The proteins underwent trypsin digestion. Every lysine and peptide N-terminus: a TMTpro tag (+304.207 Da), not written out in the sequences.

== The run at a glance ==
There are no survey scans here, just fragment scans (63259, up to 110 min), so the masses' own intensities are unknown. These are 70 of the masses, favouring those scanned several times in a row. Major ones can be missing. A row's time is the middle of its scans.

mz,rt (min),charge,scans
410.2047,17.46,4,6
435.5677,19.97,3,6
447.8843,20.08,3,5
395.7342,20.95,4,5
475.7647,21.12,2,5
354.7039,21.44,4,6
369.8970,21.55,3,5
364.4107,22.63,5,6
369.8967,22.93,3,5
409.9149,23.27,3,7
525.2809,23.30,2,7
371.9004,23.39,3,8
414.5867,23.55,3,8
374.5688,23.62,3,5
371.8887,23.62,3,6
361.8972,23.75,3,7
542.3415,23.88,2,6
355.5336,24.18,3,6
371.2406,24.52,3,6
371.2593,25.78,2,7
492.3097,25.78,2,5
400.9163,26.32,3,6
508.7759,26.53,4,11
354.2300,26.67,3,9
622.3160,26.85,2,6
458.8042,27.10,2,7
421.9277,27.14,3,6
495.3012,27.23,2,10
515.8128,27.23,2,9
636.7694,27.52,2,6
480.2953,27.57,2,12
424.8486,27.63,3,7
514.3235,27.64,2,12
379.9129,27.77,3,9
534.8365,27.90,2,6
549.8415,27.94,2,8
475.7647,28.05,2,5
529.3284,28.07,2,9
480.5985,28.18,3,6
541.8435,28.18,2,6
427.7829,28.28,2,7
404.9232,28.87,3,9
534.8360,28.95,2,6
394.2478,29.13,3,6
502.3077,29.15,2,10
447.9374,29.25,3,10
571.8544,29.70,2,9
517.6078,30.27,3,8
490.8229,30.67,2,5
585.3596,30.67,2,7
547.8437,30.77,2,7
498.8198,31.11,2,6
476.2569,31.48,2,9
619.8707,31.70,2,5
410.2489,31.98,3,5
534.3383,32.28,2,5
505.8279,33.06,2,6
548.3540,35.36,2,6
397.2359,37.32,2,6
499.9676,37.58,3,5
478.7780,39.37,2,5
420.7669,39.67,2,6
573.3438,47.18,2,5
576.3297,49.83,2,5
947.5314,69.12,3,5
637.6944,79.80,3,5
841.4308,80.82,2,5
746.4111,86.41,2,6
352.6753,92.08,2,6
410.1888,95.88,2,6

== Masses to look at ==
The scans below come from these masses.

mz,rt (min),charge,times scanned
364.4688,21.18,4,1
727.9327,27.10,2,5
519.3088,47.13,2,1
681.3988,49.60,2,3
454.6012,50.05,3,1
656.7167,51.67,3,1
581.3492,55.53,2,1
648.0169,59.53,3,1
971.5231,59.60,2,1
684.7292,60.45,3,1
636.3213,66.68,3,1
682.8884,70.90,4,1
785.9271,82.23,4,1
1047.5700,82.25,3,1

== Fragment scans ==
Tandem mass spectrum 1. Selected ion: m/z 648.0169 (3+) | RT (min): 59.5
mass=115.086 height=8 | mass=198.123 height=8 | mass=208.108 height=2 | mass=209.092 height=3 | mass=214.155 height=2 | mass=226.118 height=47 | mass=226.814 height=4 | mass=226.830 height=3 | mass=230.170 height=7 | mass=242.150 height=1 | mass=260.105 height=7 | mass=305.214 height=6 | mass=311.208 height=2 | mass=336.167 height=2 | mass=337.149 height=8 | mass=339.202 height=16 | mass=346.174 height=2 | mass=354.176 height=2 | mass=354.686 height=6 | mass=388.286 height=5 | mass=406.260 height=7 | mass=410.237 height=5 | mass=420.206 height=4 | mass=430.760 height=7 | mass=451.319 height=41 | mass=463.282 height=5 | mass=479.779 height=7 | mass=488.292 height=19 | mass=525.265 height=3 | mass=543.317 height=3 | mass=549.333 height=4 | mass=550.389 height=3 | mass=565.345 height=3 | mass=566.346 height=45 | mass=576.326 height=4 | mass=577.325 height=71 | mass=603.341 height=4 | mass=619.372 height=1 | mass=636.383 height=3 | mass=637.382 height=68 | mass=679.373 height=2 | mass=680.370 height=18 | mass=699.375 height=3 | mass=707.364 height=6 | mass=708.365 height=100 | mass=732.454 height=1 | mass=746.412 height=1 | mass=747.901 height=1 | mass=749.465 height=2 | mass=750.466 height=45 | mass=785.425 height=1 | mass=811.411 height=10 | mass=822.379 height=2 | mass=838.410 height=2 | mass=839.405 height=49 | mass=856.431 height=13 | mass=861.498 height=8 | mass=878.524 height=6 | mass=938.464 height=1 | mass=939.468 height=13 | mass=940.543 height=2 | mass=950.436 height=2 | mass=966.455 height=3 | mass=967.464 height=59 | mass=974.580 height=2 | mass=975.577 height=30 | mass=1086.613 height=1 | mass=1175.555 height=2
ID: TGNMMQPQLADK
Confidence: confident, 99%
Runners-up: none found
Annotated peaks: 451.319 -> y1, 566.346 -> y2, 637.382 -> y3, 750.466 -> y4, 878.524 -> y5, 975.577 -> y6, 488.292 -> y6(2+), 406.260 -> b1, 463.282 -> b2, 577.325 -> b3, 708.365 -> b4, 839.405 -> b5, 967.464 -> b6, 619.372 -> y3-H2O, 732.454 -> y4-H2O, 861.498 -> y5-NH3, 430.760 -> y5-H2O(2+), 479.779 -> y6-NH3(2+), 1086.613 -> y7-NH3, 543.317 -> y7-H2O(2+), 822.379 -> b5-NH3, 950.436 -> b6-NH3, 1175.555 -> b8-NH3, 549.333 -> a3, 680.370 -> a4, 811.411 -> a5, 939.468 -> a6, 198.123 -> QP-CO internal, 214.155 -> QL-CO internal, 226.118 -> QP internal, 242.150 -> QL internal, 260.105 -> MQ internal, 339.202 -> PQL internal, 354.176 -> QPQ internal, 410.237 -> PQLA internal, 525.265 -> PQLAD internal, 305.214 -> cleaved tag

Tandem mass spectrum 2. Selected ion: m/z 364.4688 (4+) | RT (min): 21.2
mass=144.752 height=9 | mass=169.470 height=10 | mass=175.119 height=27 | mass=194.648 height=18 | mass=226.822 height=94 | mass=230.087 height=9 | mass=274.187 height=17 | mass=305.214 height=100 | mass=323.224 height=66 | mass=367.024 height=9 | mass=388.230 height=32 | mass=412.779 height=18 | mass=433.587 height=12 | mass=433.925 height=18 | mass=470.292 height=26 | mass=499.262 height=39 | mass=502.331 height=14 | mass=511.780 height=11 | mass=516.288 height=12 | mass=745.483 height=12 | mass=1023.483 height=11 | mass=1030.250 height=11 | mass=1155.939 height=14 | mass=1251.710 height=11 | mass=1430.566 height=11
ID: KSDQNVR
Confidence: confident, 99%
Runners-up: none found
Annotated peaks: 175.119 -> y1, 274.187 -> y2, 388.230 -> y3, 516.288 -> y4, 412.779 -> b2(2+), 470.292 -> b3(2+), 499.262 -> y4-NH3, 305.214 -> cleaved tag

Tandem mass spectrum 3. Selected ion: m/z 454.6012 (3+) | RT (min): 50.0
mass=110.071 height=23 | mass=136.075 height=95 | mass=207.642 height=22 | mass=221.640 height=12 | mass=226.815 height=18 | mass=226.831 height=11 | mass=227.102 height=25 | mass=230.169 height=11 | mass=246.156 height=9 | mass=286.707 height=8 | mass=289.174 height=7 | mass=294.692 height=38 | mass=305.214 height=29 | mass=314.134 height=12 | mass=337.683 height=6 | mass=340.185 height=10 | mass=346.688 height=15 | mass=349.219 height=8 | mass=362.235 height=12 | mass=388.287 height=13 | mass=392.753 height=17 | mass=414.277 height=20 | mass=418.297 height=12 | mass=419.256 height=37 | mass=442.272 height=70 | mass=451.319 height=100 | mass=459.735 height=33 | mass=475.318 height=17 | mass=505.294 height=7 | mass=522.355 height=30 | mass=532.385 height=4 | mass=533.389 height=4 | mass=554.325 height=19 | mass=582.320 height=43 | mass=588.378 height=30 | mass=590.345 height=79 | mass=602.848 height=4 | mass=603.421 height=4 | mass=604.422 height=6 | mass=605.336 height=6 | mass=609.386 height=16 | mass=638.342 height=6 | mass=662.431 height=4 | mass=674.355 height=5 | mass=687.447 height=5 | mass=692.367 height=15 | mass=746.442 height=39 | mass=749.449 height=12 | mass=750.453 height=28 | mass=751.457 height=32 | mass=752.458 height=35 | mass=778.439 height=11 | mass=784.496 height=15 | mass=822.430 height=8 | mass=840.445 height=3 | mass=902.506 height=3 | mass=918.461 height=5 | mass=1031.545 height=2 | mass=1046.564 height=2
ID: GIDYSAK
Confidence: confident, 99%
Runners-up: none found
Annotated peaks: 451.319 -> y1, 522.355 -> y2, 609.386 -> y3, 362.235 -> b1, 475.318 -> b2, 590.345 -> b3, 840.445 -> b5, 822.430 -> b5-H2O, 136.075 -> immonium Y, 305.214 -> cleaved tag
Probable second peptide in the scan: HYSPEIPVHK (4+, m/z 454.52): 588.378 -> y2, 605.336 -> b2, 687.447 -> y3, 692.367 -> b3, 784.496 -> y4, 918.461 -> b5, 1031.545 -> b6

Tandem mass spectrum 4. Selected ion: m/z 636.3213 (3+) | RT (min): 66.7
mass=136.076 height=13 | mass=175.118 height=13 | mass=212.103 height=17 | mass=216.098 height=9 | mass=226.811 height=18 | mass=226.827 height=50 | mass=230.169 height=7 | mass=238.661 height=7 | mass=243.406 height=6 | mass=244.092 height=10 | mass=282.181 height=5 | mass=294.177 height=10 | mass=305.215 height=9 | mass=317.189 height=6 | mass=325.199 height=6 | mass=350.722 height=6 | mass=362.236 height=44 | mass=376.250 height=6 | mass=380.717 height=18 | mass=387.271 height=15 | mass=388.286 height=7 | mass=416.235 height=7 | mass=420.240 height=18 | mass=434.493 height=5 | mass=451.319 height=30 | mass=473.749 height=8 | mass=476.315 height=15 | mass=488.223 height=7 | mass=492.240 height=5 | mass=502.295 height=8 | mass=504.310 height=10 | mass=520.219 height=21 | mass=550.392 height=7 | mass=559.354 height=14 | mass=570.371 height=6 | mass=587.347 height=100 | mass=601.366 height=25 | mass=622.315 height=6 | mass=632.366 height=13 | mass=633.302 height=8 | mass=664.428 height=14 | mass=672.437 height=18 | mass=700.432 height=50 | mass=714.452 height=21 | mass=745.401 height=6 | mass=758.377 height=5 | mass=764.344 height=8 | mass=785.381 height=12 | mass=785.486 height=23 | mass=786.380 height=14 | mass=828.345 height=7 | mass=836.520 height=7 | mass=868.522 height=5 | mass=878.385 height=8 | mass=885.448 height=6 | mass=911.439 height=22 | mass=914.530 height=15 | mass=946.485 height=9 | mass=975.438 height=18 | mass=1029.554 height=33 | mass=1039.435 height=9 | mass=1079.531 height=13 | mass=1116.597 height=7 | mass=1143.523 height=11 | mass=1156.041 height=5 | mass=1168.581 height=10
ID: GPQLPAPNMLM[Oxidation]M[Oxidation]DR
Confidence: possible, 40%
Runners-up: GPQLPAPNM[Oxidation]LMM[Oxidation]DR [unlikely, 25%]; GPQLPAPNM[Oxidation]LM[Oxidation]MDR [unlikely, 25%]
Too few site-determining ions to place the modification firmly.
Annotated peaks (first sequence): 175.118 -> y1, 828.345 -> y6, 1039.435 -> y8, 520.219 -> y8(2+), 362.236 -> b1, 587.347 -> b3, 700.432 -> b4, 868.522 -> b6, 633.302 -> y5-CH4SO, 764.344 -> y6-CH4SO, 878.385 -> y7-CH4SO, 975.438 -> y8-CH4SO, 488.223 -> y8-CH4SO(2+), 1143.523 -> y10-CH4SO, 559.354 -> a3, 672.437 -> a4, 282.181 -> LPA internal, 305.215 -> cleaved tag

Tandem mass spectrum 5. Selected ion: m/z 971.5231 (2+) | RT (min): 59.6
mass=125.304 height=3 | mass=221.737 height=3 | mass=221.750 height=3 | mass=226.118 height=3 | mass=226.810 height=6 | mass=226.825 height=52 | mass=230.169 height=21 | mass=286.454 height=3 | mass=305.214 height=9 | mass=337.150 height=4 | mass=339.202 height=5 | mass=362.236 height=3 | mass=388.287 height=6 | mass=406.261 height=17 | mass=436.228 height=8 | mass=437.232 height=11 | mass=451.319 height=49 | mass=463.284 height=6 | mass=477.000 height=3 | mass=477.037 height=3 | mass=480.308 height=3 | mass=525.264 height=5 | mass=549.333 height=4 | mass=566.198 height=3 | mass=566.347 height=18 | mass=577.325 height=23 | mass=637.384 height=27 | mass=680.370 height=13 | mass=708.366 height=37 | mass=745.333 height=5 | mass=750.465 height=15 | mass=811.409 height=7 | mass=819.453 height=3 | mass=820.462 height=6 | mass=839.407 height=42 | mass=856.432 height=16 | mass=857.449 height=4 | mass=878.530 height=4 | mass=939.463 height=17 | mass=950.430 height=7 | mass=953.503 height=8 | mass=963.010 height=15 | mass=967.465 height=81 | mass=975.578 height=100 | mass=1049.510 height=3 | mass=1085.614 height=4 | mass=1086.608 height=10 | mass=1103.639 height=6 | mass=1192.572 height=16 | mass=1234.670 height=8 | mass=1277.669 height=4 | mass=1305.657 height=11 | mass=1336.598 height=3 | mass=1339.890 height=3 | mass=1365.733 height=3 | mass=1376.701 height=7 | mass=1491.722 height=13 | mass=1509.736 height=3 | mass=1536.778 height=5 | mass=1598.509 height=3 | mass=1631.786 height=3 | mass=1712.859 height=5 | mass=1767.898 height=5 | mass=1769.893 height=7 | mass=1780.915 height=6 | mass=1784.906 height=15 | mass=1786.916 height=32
Same neutral mass as scan 1, in a different charge state and at about the same time. Shared peaks include scan 1's b5, b6, y1, y2, y3, y4, y5 and y6.
ID: TGNMMQPQLADK
Confidence: confident, 99%
Runners-up: none found
Annotated peaks: 451.319 -> y1, 566.347 -> y2, 637.384 -> y3, 750.465 -> y4, 878.530 -> y5, 975.578 -> y6, 1103.639 -> y7, 1234.670 -> y8, 1365.733 -> y9, 1536.778 -> y11, 406.261 -> b1, 463.284 -> b2, 577.325 -> b3, 708.366 -> b4, 839.407 -> b5, 967.465 -> b6, 1192.572 -> b8, 1305.657 -> b9, 1376.701 -> b10, 1491.722 -> b11, 1085.614 -> y7-H2O, 1086.608 -> y7-NH3, 950.430 -> b6-NH3, 549.333 -> a3, 680.370 -> a4, 811.409 -> a5, 1277.669 -> a9, 963.010 -> prec-NH3(2+), 226.118 -> QP internal, 339.202 -> PQL internal, 525.264 -> PQLAD internal, 305.214 -> cleaved tag

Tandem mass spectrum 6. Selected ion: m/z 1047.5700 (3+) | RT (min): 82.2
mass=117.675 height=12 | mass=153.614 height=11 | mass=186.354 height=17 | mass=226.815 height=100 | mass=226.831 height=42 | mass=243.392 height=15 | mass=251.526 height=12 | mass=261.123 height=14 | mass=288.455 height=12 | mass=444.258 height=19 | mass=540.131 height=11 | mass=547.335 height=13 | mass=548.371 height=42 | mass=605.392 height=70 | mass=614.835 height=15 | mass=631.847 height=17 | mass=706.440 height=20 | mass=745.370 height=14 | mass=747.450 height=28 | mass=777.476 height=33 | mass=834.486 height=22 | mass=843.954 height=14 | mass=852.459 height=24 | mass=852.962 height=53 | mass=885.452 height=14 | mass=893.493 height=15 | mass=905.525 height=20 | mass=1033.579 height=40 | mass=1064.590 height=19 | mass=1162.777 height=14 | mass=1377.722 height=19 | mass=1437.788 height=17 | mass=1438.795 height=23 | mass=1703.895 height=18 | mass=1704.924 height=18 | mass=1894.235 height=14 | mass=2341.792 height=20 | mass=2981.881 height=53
ID: IELSSAQQTDVNLPYITADATGPK
Confidence: confident, 99%
Runners-up: none found
Annotated peaks: 548.371 -> y2, 605.392 -> y3, 706.440 -> y4, 777.476 -> y5, 1064.590 -> y8, 1437.788 -> y11, 547.335 -> b2, 747.450 -> b4, 834.486 -> b5, 905.525 -> b6, 1033.579 -> b7, 1377.722 -> b10, 1703.895 -> b13, 1438.795 -> y11 isotope

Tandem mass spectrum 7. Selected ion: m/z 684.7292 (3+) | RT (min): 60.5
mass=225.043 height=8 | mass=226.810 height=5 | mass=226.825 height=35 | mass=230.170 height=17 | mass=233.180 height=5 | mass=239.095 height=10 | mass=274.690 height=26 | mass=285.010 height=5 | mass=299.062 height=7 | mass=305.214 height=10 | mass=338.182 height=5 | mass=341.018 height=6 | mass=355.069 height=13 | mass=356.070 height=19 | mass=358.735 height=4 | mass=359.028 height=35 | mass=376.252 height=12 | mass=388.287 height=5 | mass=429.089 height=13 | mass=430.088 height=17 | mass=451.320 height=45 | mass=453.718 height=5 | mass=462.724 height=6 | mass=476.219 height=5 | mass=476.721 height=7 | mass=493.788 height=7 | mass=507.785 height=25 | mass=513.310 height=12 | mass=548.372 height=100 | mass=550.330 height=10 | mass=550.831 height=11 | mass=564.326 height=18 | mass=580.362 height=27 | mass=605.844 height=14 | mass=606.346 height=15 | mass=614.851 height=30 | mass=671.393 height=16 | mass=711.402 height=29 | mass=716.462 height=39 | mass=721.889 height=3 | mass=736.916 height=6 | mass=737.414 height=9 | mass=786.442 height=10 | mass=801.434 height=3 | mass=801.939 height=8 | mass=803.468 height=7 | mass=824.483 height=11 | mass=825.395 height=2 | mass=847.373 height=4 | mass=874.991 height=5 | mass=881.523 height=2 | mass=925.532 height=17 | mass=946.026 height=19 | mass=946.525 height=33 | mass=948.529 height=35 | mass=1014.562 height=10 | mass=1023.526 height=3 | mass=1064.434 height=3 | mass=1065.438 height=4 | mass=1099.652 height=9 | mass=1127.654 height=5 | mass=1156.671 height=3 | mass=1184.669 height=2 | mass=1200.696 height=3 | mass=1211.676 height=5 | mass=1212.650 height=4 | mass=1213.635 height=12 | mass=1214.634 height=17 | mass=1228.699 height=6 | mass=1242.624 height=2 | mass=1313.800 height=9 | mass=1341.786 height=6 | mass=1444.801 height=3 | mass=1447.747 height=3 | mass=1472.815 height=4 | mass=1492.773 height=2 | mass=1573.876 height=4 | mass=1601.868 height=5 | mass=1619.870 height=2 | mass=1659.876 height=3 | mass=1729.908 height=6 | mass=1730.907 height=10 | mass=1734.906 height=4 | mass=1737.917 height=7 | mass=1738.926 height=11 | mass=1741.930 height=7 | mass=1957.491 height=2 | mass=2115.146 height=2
ID: VRENPNITLMEK
Confidence: confident, 99%
Runners-up: none found
Annotated peaks: 451.320 -> y1, 580.362 -> y2, 711.402 -> y3, 824.483 -> y4, 925.532 -> y5, 803.468 -> b4, 1014.562 -> b6, 507.785 -> b6(2+), 1127.654 -> b7, 564.326 -> b7(2+), 1228.699 -> b8, 614.851 -> b8(2+), 1341.786 -> b9, 671.393 -> b9(2+), 1472.815 -> b10, 736.916 -> b10(2+), 1601.868 -> b11, 801.434 -> b11(2+), 786.442 -> b4-NH3, 1211.676 -> b8-NH3, 605.844 -> b8-H2O(2+), 1099.652 -> a7, 1200.696 -> a8, 1573.876 -> a11, 305.214 -> cleaved tag, 606.346 -> b8-H2O(2+) isotope, 737.414 -> b10(2+) isotope

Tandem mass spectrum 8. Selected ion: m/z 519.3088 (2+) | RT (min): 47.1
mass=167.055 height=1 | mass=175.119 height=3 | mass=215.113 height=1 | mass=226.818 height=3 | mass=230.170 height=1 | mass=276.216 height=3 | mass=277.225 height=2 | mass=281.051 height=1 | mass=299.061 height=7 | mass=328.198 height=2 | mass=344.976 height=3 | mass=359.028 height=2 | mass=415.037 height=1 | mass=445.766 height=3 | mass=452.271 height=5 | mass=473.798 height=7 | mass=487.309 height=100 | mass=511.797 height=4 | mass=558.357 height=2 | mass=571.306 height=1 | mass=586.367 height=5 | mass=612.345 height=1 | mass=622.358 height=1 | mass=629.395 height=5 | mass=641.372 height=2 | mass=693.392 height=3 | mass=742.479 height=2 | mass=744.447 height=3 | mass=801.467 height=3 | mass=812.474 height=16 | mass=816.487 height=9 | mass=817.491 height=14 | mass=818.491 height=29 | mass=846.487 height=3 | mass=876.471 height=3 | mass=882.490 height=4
ID: M[Oxidation]GLALGR
Confidence: probable, 90%
Runners-up: none found
Annotated peaks: 175.119 -> y1, 586.367 -> y6, 622.358 -> b3, 693.392 -> b4, 215.113 -> y2-NH3, 328.198 -> y3-NH3, 558.357 -> b3-CH4SO, 629.395 -> b4-CH4SO, 742.479 -> b5-CH4SO, 487.309 -> prec-CH4SO(2+)

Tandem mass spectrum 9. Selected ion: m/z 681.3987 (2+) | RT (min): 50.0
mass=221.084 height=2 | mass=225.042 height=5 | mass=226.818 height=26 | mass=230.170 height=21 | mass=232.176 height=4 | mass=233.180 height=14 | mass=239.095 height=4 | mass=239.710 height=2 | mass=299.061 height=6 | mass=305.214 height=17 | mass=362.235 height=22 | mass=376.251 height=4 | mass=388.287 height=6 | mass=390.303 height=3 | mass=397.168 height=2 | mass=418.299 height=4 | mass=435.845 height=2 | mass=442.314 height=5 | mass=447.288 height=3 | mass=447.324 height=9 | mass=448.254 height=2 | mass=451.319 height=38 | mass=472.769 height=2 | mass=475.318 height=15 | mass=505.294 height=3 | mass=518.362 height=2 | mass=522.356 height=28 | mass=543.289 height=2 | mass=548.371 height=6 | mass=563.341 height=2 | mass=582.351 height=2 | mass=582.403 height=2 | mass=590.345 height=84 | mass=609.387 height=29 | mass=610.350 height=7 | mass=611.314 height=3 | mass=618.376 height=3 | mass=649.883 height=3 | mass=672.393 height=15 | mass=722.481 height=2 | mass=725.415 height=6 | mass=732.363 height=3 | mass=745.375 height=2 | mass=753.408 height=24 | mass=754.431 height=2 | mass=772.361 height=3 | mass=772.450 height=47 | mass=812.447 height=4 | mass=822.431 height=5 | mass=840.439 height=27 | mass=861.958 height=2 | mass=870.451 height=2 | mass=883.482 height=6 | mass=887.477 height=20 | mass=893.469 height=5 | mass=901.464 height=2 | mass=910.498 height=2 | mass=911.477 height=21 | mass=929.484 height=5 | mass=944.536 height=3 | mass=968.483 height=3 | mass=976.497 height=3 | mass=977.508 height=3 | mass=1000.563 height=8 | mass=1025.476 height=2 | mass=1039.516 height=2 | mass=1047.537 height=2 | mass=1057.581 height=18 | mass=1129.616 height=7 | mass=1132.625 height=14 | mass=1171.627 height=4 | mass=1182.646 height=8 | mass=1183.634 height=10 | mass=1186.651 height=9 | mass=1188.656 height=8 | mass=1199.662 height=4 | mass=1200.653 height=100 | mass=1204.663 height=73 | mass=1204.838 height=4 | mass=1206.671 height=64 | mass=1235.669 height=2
The same neutral mass as scan 3, at another charge and at about the same time. Recurring here: scan 3's b1, b2, b3, b5, y1, y2 and y3.
ID: GIDYSAK
Confidence: confident, 99%
Runners-up: none found
Annotated peaks: 451.319 -> y1, 522.356 -> y2, 609.387 -> y3, 772.450 -> y4, 887.477 -> y5, 1000.563 -> y6, 362.235 -> b1, 475.318 -> b2, 590.345 -> b3, 753.408 -> b4, 840.439 -> b5, 911.477 -> b6, 870.451 -> y5-NH3, 822.431 -> b5-H2O, 893.469 -> b6-H2O, 447.324 -> a2, 725.415 -> a4, 812.447 -> a5, 883.482 -> a6, 672.393 -> prec-H2O(2+), 305.214 -> cleaved tag

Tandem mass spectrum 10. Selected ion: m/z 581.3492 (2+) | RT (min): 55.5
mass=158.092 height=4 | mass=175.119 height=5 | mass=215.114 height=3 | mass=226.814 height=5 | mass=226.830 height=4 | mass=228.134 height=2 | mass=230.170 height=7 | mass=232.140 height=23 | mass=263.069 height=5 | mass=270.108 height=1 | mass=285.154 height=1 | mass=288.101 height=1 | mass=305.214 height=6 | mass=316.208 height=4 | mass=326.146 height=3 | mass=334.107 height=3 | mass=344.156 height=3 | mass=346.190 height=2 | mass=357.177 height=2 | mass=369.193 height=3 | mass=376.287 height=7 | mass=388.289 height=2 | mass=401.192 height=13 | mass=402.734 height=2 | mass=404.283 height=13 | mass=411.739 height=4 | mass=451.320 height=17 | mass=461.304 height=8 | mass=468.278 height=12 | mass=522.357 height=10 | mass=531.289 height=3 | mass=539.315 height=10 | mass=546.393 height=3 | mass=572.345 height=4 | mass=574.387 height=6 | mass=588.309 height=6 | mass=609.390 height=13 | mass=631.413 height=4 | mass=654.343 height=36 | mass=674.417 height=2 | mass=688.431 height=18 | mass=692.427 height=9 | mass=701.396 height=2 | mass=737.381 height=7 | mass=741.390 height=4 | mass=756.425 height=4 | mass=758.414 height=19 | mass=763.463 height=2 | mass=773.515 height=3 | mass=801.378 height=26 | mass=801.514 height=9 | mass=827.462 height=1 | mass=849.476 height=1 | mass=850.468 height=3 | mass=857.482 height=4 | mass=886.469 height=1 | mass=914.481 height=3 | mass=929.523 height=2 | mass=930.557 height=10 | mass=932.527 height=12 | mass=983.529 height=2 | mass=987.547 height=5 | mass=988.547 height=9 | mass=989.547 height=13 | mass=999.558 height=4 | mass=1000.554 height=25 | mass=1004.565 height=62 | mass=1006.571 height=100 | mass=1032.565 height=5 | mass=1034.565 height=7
ID: VGIGGLEGR
Confidence: confident, 99%
Runners-up: none found
Annotated peaks: 175.119 -> y1, 232.140 -> y2, 531.289 -> y5, 588.309 -> y6, 701.396 -> y7, 758.414 -> y8, 404.283 -> b1, 461.304 -> b2, 574.387 -> b3, 631.413 -> b4, 688.431 -> b5, 801.514 -> b6, 930.557 -> b7, 158.092 -> y1-NH3, 215.114 -> y2-NH3, 344.156 -> y3-NH3, 741.390 -> y8-NH3, 376.287 -> a1, 546.393 -> a3, 773.515 -> a6, 572.345 -> prec-H2O(2+), 228.134 -> GIG internal, 285.154 -> GIGG internal, 357.177 -> GGLE internal, 305.214 -> cleaved tag
Probable second peptide in the scan: YADM[Oxidation]LAM[Oxidation]SAK (3+, m/z 580.98): 451.320 -> y1, 522.357 -> y2, 539.315 -> b2, 609.390 -> y3, 654.343 -> b3, 756.425 -> y4, 801.378 -> b4, 827.462 -> y5

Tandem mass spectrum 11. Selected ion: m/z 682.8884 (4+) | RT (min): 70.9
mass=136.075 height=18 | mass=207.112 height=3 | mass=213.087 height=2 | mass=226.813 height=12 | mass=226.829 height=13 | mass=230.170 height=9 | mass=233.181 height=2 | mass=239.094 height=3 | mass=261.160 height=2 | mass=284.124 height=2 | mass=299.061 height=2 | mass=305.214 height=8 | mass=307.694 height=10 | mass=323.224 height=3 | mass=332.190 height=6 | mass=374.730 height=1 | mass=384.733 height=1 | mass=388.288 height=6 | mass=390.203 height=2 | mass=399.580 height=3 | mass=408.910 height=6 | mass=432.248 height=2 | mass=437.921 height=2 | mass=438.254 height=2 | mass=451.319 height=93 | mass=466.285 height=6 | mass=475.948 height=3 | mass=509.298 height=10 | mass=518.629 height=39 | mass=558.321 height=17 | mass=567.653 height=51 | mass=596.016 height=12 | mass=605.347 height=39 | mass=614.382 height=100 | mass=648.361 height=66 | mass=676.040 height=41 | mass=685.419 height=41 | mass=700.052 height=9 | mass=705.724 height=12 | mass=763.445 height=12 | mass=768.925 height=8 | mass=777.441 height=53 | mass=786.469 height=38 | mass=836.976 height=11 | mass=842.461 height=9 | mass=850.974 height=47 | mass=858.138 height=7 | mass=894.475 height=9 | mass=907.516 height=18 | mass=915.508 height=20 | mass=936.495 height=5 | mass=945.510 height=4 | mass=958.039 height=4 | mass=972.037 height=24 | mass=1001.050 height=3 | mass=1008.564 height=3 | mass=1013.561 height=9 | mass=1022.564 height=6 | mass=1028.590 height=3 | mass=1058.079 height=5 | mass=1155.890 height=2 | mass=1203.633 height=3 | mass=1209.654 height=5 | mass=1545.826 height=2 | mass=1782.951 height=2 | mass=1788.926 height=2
ID: RSDKESLEFLETAYK
Confidence: confident, 99%
Runners-up: none found
Annotated peaks: 451.319 -> y1, 614.382 -> y2, 307.694 -> y2(2+), 685.419 -> y3, 786.469 -> y4, 915.508 -> y5, 1028.590 -> y6, 332.190 -> b3(2+), 408.910 -> b5(3+), 437.921 -> b6(3+), 777.441 -> b8(2+), 518.629 -> b8(3+), 850.974 -> b9(2+), 567.653 -> b9(3+), 907.516 -> b10(2+), 605.347 -> b10(3+), 972.037 -> b11(2+), 648.361 -> b11(3+), 1022.564 -> b12(2+), 1058.079 -> b13(2+), 705.724 -> b13(3+), 384.733 -> y4-H2O(2+), 768.925 -> b8-NH3(2+), 842.461 -> b9-NH3(2+), 1013.561 -> b12-H2O(2+), 261.160 -> FL internal, 390.203 -> LEF internal, 136.075 -> immonium Y, 305.214 -> cleaved tag, 438.254 -> b6(3+) isotope

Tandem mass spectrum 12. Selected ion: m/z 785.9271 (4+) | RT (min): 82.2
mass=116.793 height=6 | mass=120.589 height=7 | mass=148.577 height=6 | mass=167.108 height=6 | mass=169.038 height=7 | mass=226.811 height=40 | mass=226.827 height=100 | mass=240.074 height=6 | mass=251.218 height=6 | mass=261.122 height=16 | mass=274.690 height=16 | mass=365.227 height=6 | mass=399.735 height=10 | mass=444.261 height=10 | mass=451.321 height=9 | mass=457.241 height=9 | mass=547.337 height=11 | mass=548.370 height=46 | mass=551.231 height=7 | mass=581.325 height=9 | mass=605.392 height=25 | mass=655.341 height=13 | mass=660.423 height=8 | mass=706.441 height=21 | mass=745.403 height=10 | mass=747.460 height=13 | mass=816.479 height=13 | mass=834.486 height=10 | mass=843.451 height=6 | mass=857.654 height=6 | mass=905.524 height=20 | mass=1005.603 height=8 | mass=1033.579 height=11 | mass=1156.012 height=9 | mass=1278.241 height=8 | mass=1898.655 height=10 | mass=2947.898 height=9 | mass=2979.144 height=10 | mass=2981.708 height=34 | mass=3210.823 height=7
Same neutral mass as scan 6, at another charge and at about the same time. The peaks in common include that scan's b2, b4, b5, b6, b7, y2, y3 and y4.
ID: IELSSAQQTDVNLPYITADATGPK
Confidence: probable, 90%
Runners-up: none found
Annotated peaks: 451.321 -> y1, 548.370 -> y2, 274.690 -> y2(2+), 605.392 -> y3, 706.441 -> y4, 547.337 -> b2, 660.423 -> b3, 747.460 -> b4, 834.486 -> b5, 905.524 -> b6, 1033.579 -> b7, 816.479 -> b5-H2O

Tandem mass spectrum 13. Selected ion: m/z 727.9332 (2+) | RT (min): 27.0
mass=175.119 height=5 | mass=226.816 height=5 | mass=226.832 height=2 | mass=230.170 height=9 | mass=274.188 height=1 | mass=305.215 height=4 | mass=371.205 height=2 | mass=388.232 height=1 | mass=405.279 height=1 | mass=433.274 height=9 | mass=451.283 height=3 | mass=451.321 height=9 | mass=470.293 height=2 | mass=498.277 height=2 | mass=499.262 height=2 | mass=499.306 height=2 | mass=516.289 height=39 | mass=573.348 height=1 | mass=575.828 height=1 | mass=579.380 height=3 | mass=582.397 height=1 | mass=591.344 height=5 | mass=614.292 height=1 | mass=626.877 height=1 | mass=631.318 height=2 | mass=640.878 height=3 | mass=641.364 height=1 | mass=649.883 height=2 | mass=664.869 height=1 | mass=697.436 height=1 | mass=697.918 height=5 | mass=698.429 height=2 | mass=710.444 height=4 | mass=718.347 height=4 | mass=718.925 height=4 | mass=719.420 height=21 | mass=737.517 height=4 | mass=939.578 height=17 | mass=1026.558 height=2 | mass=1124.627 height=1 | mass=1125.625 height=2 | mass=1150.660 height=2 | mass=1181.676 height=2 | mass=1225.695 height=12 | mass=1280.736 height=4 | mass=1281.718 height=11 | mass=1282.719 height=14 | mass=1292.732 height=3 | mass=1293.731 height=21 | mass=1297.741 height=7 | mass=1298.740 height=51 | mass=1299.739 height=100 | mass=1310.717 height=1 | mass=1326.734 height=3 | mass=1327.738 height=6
Same neutral mass as scan 2, at another charge, but 6 min later. Shared peaks include scan 2's y1, y2, y3 and y4.
ID: KSDQNVR
Confidence: confident, 99%
Runners-up: none found
Annotated peaks: 175.119 -> y1, 274.188 -> y2, 388.232 -> y3, 516.289 -> y4, 631.318 -> y5, 718.347 -> y6, 737.517 -> b1, 939.578 -> b3, 1181.676 -> b5, 591.344 -> b5(2+), 1280.736 -> b6, 640.878 -> b6(2+), 371.205 -> y3-NH3, 498.277 -> y4-H2O, 499.262 -> y4-NH3, 614.292 -> y5-NH3, 718.925 -> prec-H2O(2+), 719.420 -> prec-NH3(2+), 305.215 -> cleaved tag

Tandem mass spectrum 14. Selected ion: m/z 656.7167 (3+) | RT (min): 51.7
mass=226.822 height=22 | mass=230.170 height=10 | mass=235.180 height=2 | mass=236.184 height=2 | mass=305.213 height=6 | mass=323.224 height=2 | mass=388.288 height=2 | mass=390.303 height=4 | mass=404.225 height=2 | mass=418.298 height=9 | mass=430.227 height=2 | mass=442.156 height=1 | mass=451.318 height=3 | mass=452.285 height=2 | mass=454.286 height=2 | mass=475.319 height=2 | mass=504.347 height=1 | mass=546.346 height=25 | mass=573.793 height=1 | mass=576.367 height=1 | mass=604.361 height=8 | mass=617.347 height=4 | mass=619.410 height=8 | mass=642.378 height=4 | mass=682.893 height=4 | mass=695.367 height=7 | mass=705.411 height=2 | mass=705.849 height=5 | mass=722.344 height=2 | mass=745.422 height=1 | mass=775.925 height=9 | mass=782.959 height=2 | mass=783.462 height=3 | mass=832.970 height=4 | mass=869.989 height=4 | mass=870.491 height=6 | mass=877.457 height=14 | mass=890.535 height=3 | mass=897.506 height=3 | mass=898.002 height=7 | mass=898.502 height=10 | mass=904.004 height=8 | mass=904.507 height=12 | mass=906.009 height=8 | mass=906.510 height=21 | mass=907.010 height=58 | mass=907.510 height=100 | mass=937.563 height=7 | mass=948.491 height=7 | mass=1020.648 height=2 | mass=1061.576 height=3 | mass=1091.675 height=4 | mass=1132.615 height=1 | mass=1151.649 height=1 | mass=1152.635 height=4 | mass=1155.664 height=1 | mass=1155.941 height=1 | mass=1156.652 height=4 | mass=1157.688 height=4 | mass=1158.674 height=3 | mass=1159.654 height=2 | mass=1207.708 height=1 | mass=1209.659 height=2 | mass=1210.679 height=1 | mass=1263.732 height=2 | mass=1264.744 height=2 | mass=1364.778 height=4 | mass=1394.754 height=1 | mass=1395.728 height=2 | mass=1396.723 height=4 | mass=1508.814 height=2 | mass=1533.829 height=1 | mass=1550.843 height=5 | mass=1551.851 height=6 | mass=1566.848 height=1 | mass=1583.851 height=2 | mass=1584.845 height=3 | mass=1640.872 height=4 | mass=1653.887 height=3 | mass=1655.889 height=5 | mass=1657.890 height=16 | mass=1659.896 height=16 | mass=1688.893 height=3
ID: LGETGDAIAKQTR
Confidence: confident, 99%
Runners-up: none found
Annotated peaks: 404.225 -> y3, 454.286 -> y5(2+), 1020.648 -> y6, 1091.675 -> y7, 546.346 -> y7(2+), 1263.732 -> y9, 1364.778 -> y10, 682.893 -> y10(2+), 1550.843 -> y12, 775.925 -> y12(2+), 418.298 -> b1, 475.319 -> b2, 604.361 -> b3, 705.411 -> b4, 877.457 -> b6, 948.491 -> b7, 1061.576 -> b8, 1132.615 -> b9, 782.959 -> b10(2+), 897.506 -> b12(2+), 890.535 -> y5-NH3, 1533.829 -> y12-NH3, 390.303 -> a1, 576.367 -> a3, 305.213 -> cleaved tag, 783.462 -> b10(2+) isotope, 1264.744 -> y9 isotope, 1551.851 -> y12 isotope

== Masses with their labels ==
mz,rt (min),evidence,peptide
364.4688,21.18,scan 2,KSDQNVR
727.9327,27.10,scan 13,KSDQNVR
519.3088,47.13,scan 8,M[Oxidation]GLALGR
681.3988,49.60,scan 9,GIDYSAK
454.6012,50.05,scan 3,GIDYSAK
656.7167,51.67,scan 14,LGETGDAIAKQTR
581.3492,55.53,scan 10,VGIGGLEGR
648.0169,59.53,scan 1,TGNMMQPQLADK
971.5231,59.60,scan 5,TGNMMQPQLADK
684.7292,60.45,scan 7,VRENPNITLMEK
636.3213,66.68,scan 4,GPQLPAPNMLM[Oxidation]M[Oxidation]DR (site uncertain)
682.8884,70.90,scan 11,RSDKESLEFLETAYK
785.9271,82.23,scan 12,IELSSAQQTDVNLPYITADATGPK
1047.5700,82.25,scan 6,IELSSAQQTDVNLPYITADATGPK